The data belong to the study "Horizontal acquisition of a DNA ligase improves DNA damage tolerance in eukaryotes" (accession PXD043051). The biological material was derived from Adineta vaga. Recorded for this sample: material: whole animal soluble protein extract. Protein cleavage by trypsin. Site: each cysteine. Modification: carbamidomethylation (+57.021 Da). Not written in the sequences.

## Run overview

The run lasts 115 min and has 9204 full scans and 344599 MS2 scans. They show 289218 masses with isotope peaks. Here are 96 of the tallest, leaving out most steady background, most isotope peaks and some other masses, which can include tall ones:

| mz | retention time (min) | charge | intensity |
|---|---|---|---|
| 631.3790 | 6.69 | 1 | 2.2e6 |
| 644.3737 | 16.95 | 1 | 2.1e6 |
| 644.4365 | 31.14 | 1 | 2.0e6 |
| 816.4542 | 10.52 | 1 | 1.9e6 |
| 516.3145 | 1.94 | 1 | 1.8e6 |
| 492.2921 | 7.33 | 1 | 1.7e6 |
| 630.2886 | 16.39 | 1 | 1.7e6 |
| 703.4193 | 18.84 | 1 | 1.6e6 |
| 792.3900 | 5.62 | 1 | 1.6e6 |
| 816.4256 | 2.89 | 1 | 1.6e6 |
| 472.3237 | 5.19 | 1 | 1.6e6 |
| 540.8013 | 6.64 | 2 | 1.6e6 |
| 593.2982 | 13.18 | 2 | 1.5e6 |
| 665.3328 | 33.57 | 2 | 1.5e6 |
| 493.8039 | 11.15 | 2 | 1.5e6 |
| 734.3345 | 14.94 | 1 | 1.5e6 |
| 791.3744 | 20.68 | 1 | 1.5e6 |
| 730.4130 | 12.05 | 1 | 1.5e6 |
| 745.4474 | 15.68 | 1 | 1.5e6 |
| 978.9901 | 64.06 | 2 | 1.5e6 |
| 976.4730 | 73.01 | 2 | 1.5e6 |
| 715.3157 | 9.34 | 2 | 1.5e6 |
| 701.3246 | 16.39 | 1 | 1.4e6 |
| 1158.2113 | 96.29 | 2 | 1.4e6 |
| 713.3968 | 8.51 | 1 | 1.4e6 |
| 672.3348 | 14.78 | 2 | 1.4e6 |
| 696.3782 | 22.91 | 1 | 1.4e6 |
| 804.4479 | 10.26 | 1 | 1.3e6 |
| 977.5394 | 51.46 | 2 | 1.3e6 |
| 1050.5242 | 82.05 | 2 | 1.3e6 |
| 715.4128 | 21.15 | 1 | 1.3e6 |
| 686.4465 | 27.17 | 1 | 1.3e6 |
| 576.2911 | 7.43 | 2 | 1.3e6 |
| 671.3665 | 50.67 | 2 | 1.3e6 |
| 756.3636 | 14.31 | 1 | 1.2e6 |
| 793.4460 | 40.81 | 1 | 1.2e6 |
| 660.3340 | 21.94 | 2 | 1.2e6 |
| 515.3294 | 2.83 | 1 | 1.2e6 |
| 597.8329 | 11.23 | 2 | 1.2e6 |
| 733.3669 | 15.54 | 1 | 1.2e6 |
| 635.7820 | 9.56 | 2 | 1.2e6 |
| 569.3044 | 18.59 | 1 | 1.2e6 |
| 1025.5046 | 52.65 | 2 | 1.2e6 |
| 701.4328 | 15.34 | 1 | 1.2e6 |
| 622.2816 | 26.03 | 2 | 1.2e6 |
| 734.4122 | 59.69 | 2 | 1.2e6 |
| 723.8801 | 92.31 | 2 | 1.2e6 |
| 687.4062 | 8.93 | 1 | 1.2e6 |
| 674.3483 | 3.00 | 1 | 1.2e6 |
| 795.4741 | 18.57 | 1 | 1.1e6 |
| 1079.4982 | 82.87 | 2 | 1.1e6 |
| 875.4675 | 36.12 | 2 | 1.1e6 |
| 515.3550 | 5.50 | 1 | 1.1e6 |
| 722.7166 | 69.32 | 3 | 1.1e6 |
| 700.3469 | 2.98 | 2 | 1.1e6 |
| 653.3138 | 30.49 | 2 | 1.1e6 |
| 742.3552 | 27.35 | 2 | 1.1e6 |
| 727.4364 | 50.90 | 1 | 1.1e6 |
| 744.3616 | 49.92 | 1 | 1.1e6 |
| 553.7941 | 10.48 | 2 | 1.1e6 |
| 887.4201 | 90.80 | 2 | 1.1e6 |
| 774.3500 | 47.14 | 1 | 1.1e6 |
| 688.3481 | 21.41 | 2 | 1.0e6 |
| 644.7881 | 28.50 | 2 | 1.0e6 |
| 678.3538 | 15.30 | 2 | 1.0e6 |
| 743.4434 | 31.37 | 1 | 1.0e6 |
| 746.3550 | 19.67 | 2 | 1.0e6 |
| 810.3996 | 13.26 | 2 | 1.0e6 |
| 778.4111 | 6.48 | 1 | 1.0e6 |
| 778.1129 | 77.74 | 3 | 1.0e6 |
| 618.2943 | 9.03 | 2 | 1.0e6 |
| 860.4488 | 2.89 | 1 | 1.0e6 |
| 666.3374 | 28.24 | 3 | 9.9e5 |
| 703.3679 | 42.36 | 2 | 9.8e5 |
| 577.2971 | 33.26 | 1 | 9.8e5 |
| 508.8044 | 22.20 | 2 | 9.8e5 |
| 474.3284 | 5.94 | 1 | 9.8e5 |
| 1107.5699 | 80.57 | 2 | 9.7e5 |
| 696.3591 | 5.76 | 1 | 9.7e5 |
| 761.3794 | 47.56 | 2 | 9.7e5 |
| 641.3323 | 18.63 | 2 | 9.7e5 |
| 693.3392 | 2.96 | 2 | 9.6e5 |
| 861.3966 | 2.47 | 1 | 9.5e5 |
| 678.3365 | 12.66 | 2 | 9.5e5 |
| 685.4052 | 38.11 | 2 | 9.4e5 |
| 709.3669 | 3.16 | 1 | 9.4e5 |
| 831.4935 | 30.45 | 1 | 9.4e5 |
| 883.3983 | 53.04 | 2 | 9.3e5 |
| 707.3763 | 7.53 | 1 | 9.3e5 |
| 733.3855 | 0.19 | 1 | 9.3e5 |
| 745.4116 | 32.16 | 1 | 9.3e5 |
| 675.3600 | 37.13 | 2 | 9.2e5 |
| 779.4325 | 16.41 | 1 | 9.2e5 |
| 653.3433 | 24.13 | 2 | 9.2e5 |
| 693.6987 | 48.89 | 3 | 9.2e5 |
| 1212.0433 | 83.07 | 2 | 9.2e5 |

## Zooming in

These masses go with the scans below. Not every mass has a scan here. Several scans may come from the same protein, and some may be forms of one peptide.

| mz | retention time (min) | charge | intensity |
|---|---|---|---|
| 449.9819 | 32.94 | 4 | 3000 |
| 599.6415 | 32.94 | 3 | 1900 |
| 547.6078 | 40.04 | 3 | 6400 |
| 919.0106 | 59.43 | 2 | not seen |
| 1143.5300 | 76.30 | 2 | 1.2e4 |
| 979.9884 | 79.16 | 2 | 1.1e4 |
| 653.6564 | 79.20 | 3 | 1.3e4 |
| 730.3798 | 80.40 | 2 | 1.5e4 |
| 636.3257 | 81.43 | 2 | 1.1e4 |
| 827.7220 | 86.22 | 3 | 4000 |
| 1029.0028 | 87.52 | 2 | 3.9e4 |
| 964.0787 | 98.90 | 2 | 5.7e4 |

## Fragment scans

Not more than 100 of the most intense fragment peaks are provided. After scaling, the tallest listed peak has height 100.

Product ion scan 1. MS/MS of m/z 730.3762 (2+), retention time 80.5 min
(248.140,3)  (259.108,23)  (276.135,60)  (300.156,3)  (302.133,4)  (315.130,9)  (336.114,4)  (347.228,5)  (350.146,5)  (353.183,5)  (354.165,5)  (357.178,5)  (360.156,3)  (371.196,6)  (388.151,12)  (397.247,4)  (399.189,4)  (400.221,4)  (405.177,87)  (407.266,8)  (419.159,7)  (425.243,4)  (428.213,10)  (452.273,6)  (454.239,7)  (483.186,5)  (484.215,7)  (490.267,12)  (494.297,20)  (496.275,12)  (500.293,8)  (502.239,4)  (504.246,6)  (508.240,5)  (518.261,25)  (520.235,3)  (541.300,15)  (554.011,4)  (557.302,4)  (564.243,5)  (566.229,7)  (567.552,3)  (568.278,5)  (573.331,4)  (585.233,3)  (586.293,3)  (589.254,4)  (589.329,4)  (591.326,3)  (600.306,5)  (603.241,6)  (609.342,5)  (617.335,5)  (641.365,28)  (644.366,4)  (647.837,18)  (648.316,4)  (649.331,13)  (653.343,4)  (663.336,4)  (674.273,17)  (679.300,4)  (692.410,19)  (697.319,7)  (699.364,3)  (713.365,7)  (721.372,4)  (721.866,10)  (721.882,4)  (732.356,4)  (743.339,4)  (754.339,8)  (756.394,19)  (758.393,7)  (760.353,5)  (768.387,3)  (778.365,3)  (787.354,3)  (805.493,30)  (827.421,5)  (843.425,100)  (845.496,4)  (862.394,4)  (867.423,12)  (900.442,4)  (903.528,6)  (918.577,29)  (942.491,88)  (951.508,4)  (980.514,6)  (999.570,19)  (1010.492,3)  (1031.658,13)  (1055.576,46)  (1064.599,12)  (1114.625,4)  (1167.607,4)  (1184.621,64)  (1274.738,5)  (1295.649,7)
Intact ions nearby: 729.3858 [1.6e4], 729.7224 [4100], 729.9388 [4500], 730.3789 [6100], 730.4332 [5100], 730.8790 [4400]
Match: FQEIVSDFSFLK - high, 99%
Assignments: 407.266 [y3], 494.297 [y4], 641.365 [y5], 756.394 [y6], 843.425 [y7], 942.491 [y8], 1055.576 [y9], 1184.621 [y10], 276.135 [b2], 405.177 [b3], 518.261 [b4], 617.335 [b5], 647.837 [y11-H2O++], 259.108 [b2-NH3], 388.151 [b3-NH3], 600.306 [b5-NH3], 248.140 [a2], 490.267 [a4], 721.372 [p-H2O++], 721.866 [p-NH3++], 302.133 [internal VSD], 353.183 [internal QEI-H2O], 371.196 [internal QEI]
Further peaks fit a co-eluting peptide: IADQIILYQIIR, 2+, precursor 729.94. Ions: 300.156 [b3], 428.213 [b4], 541.300 [b5], 692.410 [y5], 805.493 [y6], 918.577 [y7], 1031.658 [y8]

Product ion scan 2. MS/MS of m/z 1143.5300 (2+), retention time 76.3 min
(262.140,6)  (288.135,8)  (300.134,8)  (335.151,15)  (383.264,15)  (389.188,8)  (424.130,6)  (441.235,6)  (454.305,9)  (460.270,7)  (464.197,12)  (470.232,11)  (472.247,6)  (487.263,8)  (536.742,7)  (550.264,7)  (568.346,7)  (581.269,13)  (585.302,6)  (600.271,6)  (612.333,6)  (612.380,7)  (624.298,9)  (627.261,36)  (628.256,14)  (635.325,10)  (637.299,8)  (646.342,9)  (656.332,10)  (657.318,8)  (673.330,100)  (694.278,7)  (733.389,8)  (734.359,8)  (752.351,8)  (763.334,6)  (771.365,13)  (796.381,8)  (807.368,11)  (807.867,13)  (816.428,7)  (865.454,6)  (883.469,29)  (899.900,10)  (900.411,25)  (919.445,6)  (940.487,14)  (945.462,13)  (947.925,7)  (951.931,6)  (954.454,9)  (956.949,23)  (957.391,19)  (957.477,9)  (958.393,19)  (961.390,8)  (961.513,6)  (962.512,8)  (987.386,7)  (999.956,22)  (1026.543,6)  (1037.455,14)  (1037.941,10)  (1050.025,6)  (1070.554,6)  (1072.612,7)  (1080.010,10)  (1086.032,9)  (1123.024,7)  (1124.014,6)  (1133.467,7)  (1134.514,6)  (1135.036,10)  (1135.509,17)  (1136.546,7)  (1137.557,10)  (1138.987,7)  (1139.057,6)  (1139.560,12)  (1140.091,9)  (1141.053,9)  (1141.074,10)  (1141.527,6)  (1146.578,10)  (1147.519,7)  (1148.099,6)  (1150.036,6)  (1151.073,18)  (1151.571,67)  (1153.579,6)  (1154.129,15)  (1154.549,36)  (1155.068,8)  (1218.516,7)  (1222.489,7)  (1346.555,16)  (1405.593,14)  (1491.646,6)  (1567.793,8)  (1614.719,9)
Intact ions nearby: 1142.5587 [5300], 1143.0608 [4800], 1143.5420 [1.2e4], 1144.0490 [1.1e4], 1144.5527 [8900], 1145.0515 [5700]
Match: TWSIGQPIGQGGFGCIYECR - high, 99%
Assignments: 335.151 [y2], 464.197 [y3], 627.261 [y4], 957.391 [y7], 1218.516 [y10], 1346.555 [y11], 807.368 [y14++], 899.900 [y16++], 999.956 [y18++], 288.135 [b2], 673.330 [b6], 883.469 [b8], 940.487 [b9], 947.925 [y17-NH3++], 470.232 [b4-H2O], 865.454 [b8-H2O], 1134.514 [p-H2O++], 807.867 [y14++ 13C], 958.393 [y7 13C]

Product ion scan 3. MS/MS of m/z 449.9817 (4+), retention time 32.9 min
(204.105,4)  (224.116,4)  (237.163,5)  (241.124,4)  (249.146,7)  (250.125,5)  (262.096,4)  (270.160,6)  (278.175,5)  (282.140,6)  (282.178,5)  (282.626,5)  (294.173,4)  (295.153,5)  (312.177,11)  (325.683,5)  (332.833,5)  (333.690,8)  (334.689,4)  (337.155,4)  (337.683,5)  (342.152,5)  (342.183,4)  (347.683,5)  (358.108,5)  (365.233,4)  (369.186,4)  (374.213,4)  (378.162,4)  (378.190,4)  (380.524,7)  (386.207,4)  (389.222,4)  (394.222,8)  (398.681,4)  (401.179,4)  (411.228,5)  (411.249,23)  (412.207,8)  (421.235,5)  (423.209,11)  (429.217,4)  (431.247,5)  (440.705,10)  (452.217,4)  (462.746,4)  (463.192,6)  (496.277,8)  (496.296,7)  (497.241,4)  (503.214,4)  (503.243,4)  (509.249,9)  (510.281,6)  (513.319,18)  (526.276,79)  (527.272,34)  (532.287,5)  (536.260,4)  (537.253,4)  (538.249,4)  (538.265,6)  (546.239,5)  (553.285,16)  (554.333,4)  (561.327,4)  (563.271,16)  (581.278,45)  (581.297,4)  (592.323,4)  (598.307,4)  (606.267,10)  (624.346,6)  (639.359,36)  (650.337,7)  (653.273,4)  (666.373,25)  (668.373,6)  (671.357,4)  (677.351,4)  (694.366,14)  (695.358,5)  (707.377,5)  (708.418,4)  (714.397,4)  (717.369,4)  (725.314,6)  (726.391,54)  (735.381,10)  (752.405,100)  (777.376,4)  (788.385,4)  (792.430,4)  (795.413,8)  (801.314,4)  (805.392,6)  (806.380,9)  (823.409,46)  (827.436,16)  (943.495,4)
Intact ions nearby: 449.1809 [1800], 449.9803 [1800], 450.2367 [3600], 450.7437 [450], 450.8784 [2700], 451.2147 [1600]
Match: RHEGTLEFTSLDVHR - high, 99%
Assignments: 312.177 [y2], 411.249 [y3], 526.276 [y4], 639.359 [y5], 726.391 [y6], 827.436 [y7], 423.209 [b3], 581.278 [b5], 694.366 [b6], 347.683 [b6++], 823.409 [b7], 412.207 [b7++], 536.260 [b9++], 295.153 [y2-NH3], 394.222 [y3-NH3], 509.249 [y4-NH3], 650.337 [y11-H2O++], 563.271 [b5-H2O], 282.140 [b5-H2O++], 282.626 [b5-NH3++], 805.392 [b7-H2O], 806.380 [b7-NH3], 553.285 [a5], 666.373 [a6], 795.413 [a7]

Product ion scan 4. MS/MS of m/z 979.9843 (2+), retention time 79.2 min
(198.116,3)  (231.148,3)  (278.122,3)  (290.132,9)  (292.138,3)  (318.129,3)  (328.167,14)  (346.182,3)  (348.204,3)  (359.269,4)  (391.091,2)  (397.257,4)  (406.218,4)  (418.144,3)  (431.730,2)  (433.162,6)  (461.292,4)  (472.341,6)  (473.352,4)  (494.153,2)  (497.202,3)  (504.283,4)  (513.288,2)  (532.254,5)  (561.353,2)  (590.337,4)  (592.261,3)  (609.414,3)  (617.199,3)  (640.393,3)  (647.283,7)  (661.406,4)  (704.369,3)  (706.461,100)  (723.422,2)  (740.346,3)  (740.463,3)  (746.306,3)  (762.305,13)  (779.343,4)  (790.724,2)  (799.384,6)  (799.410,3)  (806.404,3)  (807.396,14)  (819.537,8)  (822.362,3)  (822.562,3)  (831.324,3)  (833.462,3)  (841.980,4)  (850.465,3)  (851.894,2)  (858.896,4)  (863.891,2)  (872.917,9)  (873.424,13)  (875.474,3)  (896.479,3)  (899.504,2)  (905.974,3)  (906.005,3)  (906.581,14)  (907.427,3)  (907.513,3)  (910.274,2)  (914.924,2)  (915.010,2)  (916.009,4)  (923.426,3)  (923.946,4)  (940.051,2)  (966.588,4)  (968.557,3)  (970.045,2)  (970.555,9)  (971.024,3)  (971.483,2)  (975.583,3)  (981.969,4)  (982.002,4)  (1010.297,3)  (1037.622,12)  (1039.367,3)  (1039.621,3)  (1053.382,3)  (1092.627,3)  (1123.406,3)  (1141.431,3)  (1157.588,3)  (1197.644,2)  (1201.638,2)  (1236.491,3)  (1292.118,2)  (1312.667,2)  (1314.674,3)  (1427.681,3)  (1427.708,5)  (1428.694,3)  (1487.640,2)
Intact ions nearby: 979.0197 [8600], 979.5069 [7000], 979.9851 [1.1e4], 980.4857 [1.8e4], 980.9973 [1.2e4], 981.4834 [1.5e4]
Match: ITMWDDCMSIPHLLVK - high, 99%
Assignments: 359.269 [y3], 472.341 [y4], 609.414 [y5], 706.461 [y6], 819.537 [y7], 906.581 [y8], 1037.622 [y9], 1197.644 [y10], 1312.667 [y11], 1427.708 [y12], 807.396 [y13++], 872.917 [y14++], 923.426 [y15++], 346.182 [b3], 532.254 [b4], 647.283 [b5], 762.305 [b6], 1053.382 [b8], 1487.640 [b12], 914.924 [y15-NH3++], 328.167 [b3-H2O], 971.483 [p-NH3++], 290.132 [internal MW-CO], 318.129 [internal MW], 348.204 [internal IPH], 391.091 [internal DDC], 873.424 [y14++ 13C]

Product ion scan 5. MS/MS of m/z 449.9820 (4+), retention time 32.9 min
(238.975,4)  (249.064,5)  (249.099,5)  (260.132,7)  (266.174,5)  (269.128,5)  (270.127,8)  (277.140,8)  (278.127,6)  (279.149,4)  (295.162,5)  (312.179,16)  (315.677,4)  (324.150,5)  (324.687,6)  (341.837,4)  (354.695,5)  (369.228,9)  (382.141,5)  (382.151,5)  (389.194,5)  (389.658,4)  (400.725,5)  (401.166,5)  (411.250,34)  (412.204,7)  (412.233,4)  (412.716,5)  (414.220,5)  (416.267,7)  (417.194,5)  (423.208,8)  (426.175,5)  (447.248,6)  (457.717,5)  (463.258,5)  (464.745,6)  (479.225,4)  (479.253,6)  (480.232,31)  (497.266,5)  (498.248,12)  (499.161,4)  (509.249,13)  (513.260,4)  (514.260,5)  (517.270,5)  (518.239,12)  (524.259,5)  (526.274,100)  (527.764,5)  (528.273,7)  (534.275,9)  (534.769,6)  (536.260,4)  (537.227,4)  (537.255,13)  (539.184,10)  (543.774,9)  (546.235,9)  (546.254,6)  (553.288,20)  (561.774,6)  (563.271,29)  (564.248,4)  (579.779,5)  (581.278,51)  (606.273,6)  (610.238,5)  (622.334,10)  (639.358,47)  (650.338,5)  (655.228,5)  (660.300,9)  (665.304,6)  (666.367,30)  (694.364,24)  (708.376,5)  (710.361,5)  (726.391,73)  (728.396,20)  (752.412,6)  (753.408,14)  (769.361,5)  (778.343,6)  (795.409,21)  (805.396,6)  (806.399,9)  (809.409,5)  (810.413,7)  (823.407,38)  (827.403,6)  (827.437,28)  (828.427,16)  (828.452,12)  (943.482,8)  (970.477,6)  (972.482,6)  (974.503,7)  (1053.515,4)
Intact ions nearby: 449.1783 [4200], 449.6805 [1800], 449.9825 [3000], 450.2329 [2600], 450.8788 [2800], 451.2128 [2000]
Same precursor as scan 3 and at about the same time. The peaks in common include that scan's b7++, b9++, y2, y3, y4, y5, y6 and y7.
Match: RHEGTLEFTSLDVHR - high, 99%
Assignments: 312.179 [y2], 411.250 [y3], 526.274 [y4], 639.358 [y5], 726.391 [y6], 827.437 [y7], 414.220 [y7++], 974.503 [y8], 423.208 [b3], 480.232 [b4], 581.278 [b5], 694.364 [b6], 823.407 [b7], 412.204 [b7++], 970.477 [b8], 536.260 [b9++], 579.779 [b10++], 509.249 [y4-NH3], 622.334 [y5-NH3], 708.376 [y6-H2O], 354.695 [y6-H2O++], 810.413 [y7-NH3], 543.774 [y9-NH3++], 650.338 [y11-H2O++], 277.140 [b2-NH3], 563.271 [b5-H2O], 564.248 [b5-NH3], 805.396 [b7-H2O], 1053.515 [b9-H2O], 266.174 [a2], 553.288 [a5], 666.367 [a6], 795.409 [a7]

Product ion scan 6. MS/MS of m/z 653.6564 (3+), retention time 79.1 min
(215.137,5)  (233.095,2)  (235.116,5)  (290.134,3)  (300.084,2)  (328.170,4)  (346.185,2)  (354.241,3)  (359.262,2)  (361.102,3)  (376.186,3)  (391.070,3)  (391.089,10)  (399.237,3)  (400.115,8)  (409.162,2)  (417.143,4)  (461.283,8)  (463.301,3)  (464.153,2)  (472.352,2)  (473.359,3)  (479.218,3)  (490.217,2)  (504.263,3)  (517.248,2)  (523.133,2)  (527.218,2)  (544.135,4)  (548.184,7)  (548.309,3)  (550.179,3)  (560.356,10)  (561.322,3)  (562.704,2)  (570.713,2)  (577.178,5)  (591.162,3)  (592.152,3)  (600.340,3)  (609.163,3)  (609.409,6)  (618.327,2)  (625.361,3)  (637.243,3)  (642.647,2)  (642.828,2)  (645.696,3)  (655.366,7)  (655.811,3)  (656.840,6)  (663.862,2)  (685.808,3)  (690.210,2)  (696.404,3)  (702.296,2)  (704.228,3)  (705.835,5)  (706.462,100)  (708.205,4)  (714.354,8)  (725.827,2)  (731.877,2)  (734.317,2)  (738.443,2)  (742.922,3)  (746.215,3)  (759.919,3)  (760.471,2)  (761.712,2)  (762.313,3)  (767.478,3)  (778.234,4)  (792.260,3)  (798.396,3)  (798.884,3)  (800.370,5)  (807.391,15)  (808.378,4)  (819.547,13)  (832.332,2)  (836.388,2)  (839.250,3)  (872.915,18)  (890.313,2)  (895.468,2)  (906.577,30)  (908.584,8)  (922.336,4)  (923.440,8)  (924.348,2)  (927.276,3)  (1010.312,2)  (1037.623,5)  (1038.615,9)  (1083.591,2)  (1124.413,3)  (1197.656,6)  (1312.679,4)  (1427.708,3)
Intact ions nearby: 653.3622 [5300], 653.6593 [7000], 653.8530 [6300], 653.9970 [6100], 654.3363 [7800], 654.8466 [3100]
The same neutral mass as scan 4, in a different charge state and at about the same time. Recurring here: scan 4's y8, y9, y10, y11, y12, y13++, y14++ and y15++.
Match: ITMWDDCMSIPHLLVK - high, 99%
Assignments: 359.262 [y3], 472.352 [y4], 609.409 [y5], 706.462 [y6], 819.547 [y7], 906.577 [y8], 1037.623 [y9], 1197.656 [y10], 1312.679 [y11], 656.840 [y11++], 1427.708 [y12], 714.354 [y12++], 807.391 [y13++], 872.915 [y14++], 923.440 [y15++], 215.137 [b2], 346.185 [b3], 762.313 [b6], 922.336 [b7], 705.835 [y12-NH3++], 798.396 [y13-H2O++], 798.884 [y13-NH3++], 328.170 [b3-H2O], 734.317 [a6], 233.095 [internal TM], 391.089 [internal DDC], 417.143 [internal WDD], 463.301 [internal HLLV], 548.184 [internal MWDD], 560.356 [internal PHLLV]

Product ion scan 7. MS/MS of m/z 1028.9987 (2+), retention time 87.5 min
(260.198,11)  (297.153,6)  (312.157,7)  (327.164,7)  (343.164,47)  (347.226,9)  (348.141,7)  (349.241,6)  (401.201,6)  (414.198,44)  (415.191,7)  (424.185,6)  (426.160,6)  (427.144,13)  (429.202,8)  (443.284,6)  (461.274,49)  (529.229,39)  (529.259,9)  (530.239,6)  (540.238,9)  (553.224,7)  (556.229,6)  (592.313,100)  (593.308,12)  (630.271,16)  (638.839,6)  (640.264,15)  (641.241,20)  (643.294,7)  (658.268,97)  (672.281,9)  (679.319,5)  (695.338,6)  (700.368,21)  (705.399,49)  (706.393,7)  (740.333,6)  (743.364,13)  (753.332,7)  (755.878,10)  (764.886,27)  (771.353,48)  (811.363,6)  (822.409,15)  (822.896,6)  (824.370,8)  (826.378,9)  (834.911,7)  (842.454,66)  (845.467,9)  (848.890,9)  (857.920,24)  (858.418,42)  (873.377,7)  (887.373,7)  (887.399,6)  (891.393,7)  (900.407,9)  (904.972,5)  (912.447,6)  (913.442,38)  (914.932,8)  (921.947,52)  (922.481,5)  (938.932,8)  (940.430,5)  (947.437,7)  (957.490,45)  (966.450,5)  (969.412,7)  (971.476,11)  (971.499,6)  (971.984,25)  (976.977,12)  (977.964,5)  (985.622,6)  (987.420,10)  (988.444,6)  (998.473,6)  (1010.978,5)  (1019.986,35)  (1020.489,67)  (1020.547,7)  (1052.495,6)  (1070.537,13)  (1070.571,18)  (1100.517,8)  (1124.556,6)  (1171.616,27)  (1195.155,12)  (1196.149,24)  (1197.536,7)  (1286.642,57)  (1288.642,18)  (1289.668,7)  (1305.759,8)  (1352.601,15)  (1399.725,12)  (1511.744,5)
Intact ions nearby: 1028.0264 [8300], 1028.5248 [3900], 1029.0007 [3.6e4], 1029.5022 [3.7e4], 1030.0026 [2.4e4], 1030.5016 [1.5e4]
Match: no confident match

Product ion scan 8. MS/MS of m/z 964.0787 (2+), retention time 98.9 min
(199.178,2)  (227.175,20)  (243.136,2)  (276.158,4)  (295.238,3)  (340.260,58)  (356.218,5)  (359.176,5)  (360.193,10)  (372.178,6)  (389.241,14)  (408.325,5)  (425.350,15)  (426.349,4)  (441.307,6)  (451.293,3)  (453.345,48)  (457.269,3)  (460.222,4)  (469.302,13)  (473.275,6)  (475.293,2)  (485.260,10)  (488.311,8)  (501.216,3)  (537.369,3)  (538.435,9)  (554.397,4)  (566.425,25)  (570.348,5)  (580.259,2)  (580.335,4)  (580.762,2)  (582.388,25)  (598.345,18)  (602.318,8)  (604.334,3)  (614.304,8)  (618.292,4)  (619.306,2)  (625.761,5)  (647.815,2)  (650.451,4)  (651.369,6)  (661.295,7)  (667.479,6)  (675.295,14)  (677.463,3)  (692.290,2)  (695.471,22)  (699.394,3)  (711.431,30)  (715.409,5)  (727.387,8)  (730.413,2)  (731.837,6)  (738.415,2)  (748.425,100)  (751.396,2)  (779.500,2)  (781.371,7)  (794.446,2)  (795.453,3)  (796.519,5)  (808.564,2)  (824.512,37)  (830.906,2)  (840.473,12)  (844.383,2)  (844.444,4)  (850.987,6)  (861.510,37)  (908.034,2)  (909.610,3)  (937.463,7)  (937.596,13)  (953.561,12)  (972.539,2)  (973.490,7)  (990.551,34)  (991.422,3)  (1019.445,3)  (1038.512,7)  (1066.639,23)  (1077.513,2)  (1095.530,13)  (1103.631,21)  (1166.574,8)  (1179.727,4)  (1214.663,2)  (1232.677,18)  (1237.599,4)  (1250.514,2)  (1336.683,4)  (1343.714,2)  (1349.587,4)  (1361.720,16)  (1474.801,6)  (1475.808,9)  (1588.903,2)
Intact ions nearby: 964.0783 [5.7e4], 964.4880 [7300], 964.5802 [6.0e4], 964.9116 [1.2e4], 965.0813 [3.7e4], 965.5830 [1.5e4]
Match: ILLLLEELELPYVIEK - high, 99%
Assignments: 276.158 [y2], 389.241 [y3], 488.311 [y4], 651.369 [y5], 748.425 [y6], 861.510 [y7], 990.551 [y8], 1103.631 [y9], 1232.677 [y10], 1361.720 [y11], 1474.801 [y12], 794.446 [y13++], 850.987 [y14++], 227.175 [b2], 340.260 [b3], 453.345 [b4], 566.425 [b5], 695.471 [b6], 824.512 [b7], 937.596 [b8], 1066.639 [b9], 1179.727 [b10], 730.413 [y6-H2O], 972.539 [y8-H2O], 1214.663 [y10-H2O], 1343.714 [y11-H2O], 677.463 [b6-H2O], 199.178 [a2], 425.350 [a4], 538.435 [a5], 667.479 [a6], 796.519 [a7], 356.218 [internal LLE], 360.193 [internal PYV], 372.178 [internal LEE], 469.302 [internal LLLE], 473.275 [internal LPYV], 485.260 [internal LLEE], 501.216 [internal EELE], 602.318 [internal PYVIE], 1475.808 [y12 13C]

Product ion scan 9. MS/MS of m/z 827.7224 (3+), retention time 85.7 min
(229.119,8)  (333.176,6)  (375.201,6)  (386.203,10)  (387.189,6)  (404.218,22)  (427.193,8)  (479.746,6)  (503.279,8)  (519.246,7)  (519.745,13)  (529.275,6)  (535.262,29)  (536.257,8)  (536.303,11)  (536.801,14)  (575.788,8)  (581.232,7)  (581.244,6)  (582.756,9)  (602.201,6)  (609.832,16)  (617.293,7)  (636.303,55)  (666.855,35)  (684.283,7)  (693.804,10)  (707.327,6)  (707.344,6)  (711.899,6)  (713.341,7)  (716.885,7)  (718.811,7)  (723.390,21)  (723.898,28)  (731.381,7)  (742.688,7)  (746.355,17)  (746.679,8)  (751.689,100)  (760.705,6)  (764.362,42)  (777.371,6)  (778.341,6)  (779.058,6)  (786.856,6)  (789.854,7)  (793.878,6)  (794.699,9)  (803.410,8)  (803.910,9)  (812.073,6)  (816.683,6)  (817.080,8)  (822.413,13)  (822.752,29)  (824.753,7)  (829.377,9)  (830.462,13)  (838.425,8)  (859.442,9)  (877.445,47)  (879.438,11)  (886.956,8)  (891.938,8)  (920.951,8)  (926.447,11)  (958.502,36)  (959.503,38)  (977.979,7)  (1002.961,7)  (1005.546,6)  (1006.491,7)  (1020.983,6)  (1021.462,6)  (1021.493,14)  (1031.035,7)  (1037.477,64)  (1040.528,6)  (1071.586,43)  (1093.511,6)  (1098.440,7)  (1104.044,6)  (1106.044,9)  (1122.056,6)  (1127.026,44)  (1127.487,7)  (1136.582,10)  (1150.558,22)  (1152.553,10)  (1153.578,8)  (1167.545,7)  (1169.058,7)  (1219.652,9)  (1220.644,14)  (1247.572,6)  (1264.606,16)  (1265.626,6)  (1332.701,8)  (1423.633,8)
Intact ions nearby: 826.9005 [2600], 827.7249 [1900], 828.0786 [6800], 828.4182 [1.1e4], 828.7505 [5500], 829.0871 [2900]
Match: VEPDSNGPLFCEMHFYLQLGK - fairly high, 90%
Assignments: 1005.546 [y8], 503.279 [y8++], 1136.582 [y9], 1265.626 [y10], 713.341 [y11++], 786.856 [y12++], 891.938 [y14++], 1020.983 [y17++], 1127.026 [y19++], 751.689 [y19+++], 794.699 [y20+++], 229.119 [b2], 778.341 [b8-H2O], 1021.493 [y17++ 13C]

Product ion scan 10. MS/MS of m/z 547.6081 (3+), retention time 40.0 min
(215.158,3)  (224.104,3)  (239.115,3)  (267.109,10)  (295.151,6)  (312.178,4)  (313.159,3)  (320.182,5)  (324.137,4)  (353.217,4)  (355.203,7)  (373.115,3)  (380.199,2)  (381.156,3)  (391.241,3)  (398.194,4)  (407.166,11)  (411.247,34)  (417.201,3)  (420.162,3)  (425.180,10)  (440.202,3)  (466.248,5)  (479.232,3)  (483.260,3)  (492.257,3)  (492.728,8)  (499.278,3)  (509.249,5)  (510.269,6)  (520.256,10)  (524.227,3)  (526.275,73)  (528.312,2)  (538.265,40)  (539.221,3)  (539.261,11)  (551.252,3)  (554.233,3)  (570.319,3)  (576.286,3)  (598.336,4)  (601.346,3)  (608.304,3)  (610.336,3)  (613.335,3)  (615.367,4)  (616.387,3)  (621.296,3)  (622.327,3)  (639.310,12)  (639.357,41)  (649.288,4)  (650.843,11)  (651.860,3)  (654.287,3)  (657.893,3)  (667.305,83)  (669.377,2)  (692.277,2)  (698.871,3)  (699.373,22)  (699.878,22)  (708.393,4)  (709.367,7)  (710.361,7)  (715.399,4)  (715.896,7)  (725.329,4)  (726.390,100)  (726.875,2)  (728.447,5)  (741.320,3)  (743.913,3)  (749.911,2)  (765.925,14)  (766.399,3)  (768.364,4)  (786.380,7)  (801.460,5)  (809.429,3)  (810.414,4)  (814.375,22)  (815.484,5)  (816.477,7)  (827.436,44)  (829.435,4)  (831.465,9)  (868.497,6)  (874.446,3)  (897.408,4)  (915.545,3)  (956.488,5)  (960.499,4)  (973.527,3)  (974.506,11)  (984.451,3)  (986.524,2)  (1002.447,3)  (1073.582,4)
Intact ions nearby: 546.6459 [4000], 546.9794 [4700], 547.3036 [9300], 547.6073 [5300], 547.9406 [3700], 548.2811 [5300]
Against scan 3, this peptide measures about 156.10 Da lighter. Shared peaks include that scan's y2, y3, y4, y5, y6 and y7. Shifted by that mass: scan 3's b3 to 267.109 (b2 here), b5 to 425.180 (b4 here), b6 to 538.265 (b5 here), b7 to 667.305 (b6 here).
Match: HEGTLEFTSLDVHR - high, 99%
Assignments: 312.178 [y2], 411.247 [y3], 526.275 [y4], 639.357 [y5], 320.182 [y5++], 726.390 [y6], 827.436 [y7], 974.506 [y8], 267.109 [b2], 425.180 [b4], 538.265 [b5], 667.305 [b6], 814.375 [b7], 1002.447 [b9], 295.151 [y2-NH3], 509.249 [y4-NH3], 622.327 [y5-NH3], 709.367 [y6-NH3], 809.429 [y7-H2O], 810.414 [y7-NH3], 956.488 [y8-H2O], 407.166 [b4-H2O], 520.256 [b5-H2O], 649.288 [b6-H2O], 897.408 [b8-H2O], 984.451 [b9-H2O], 492.728 [b9-H2O++], 239.115 [a2], 510.269 [a5], 639.310 [a6], 786.380 [a7], 417.201 [internal TSLD]

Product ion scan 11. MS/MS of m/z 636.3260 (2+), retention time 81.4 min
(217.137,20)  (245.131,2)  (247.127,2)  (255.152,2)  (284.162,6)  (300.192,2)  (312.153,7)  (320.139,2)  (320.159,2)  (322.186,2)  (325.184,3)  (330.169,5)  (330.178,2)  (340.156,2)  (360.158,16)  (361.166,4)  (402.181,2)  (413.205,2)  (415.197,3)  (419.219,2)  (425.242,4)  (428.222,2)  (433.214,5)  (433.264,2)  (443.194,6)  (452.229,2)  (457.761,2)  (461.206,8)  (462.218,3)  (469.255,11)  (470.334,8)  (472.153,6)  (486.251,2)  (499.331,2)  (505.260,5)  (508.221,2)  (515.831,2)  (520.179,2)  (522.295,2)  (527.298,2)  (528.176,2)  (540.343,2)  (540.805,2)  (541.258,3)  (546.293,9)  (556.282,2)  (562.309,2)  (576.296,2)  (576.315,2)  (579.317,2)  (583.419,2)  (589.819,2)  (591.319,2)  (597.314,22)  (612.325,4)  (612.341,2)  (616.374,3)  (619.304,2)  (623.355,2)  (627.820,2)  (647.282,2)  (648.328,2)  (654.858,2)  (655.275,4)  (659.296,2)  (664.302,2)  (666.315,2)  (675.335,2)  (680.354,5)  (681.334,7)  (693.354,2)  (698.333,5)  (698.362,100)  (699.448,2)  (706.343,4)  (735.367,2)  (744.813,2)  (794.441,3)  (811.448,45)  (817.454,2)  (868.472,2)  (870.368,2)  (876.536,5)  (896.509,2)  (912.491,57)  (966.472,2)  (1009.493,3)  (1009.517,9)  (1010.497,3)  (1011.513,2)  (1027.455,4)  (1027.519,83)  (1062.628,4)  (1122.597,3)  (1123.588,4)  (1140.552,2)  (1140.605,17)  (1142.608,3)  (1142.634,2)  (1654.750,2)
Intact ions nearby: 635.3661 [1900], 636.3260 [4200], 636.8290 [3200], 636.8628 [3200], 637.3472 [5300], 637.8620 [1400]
Match: MLDTLTQFFR - high, 99%
Assignments: 322.186 [y2], 469.255 [y3], 597.314 [y4], 698.362 [y5], 811.448 [y6], 912.491 [y7], 1027.519 [y8], 1140.605 [y9], 245.131 [b2], 360.158 [b3], 461.206 [b4], 675.335 [b6], 452.229 [y3-NH3], 680.354 [y5-H2O], 681.334 [y5-NH3], 1009.517 [y8-H2O], 1010.497 [y8-NH3], 505.260 [y8-H2O++], 1122.597 [y9-H2O], 443.194 [b4-H2O], 556.282 [b5-H2O], 217.137 [a2]

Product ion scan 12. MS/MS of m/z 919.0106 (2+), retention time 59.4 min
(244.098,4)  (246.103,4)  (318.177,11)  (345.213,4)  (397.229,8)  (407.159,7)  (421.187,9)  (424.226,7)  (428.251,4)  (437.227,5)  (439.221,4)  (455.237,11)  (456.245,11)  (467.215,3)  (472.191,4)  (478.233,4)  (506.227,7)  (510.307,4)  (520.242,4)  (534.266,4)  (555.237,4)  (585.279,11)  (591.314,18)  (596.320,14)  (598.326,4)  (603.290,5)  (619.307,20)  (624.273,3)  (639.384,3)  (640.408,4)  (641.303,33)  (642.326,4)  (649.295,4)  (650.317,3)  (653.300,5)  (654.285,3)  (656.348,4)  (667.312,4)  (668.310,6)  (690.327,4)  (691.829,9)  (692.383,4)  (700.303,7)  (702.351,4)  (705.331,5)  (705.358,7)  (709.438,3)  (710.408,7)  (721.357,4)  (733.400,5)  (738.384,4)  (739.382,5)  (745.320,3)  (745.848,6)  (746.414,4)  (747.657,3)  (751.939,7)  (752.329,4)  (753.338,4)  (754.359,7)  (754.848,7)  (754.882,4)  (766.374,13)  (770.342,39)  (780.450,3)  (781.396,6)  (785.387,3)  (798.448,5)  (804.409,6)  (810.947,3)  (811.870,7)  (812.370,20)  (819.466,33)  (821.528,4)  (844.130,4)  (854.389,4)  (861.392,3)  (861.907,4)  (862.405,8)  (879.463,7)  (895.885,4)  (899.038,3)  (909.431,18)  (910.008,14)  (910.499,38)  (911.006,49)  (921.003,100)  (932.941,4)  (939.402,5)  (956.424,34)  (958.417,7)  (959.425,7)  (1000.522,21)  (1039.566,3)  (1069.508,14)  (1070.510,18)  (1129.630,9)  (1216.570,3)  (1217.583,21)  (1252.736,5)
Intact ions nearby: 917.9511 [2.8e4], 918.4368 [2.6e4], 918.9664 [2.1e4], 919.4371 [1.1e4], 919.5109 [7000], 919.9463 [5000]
Match: unidentified

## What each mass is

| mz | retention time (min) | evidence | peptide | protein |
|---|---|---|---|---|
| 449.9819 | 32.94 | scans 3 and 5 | RHEGTLEFTSLDVHR | non-specific serine/threonine protein kinase (A0A814D5S9) |
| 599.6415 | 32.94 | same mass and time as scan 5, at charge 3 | RHEGTLEFTSLDVHR | non-specific serine/threonine protein kinase (A0A814D5S9) |
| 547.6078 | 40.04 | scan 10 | HEGTLEFTSLDVHR | non-specific serine/threonine protein kinase (A0A814D5S9) |
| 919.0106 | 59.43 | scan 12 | unknown | - |
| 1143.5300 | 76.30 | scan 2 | TWSIGQPIGQGGFGCIYECR | non-specific serine/threonine protein kinase (A0A814D5S9) |
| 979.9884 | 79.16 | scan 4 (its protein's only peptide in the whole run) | ITMWDDCMSIPHLLVK | Peptide deformylase (A0A813PFN9) (rests on one peptide) |
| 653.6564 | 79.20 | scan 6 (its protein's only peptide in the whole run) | ITMWDDCMSIPHLLVK | Peptide deformylase (A0A813PFN9) (rests on one peptide) |
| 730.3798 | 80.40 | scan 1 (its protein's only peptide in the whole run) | FQEIVSDFSFLK | Serine aminopeptidase S33 domain-containing protein (A0A813WC46) (rests on one peptide) |
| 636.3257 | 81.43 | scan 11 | MLDTLTQFFR | non-specific serine/threonine protein kinase (A0A814D5S9) |
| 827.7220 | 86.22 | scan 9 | VEPDSNGPLFCEMHFYLQLGK | a variant or close relative of non-specific serine/threonine protein kinase (A0A814D5S9) |
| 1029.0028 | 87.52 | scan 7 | unknown | - |
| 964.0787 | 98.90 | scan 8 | ILLLLEELELPYVIEK | glutathione transferase (A0A815C2C0) |

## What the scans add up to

- Scans 2, 3, 5, 9, 10 and 11: 5 peptides of non-specific serine/threonine protein kinase (EDS130_LOCUS12245, A0A814D5S9, Adineta ricciae) or of its close relatives.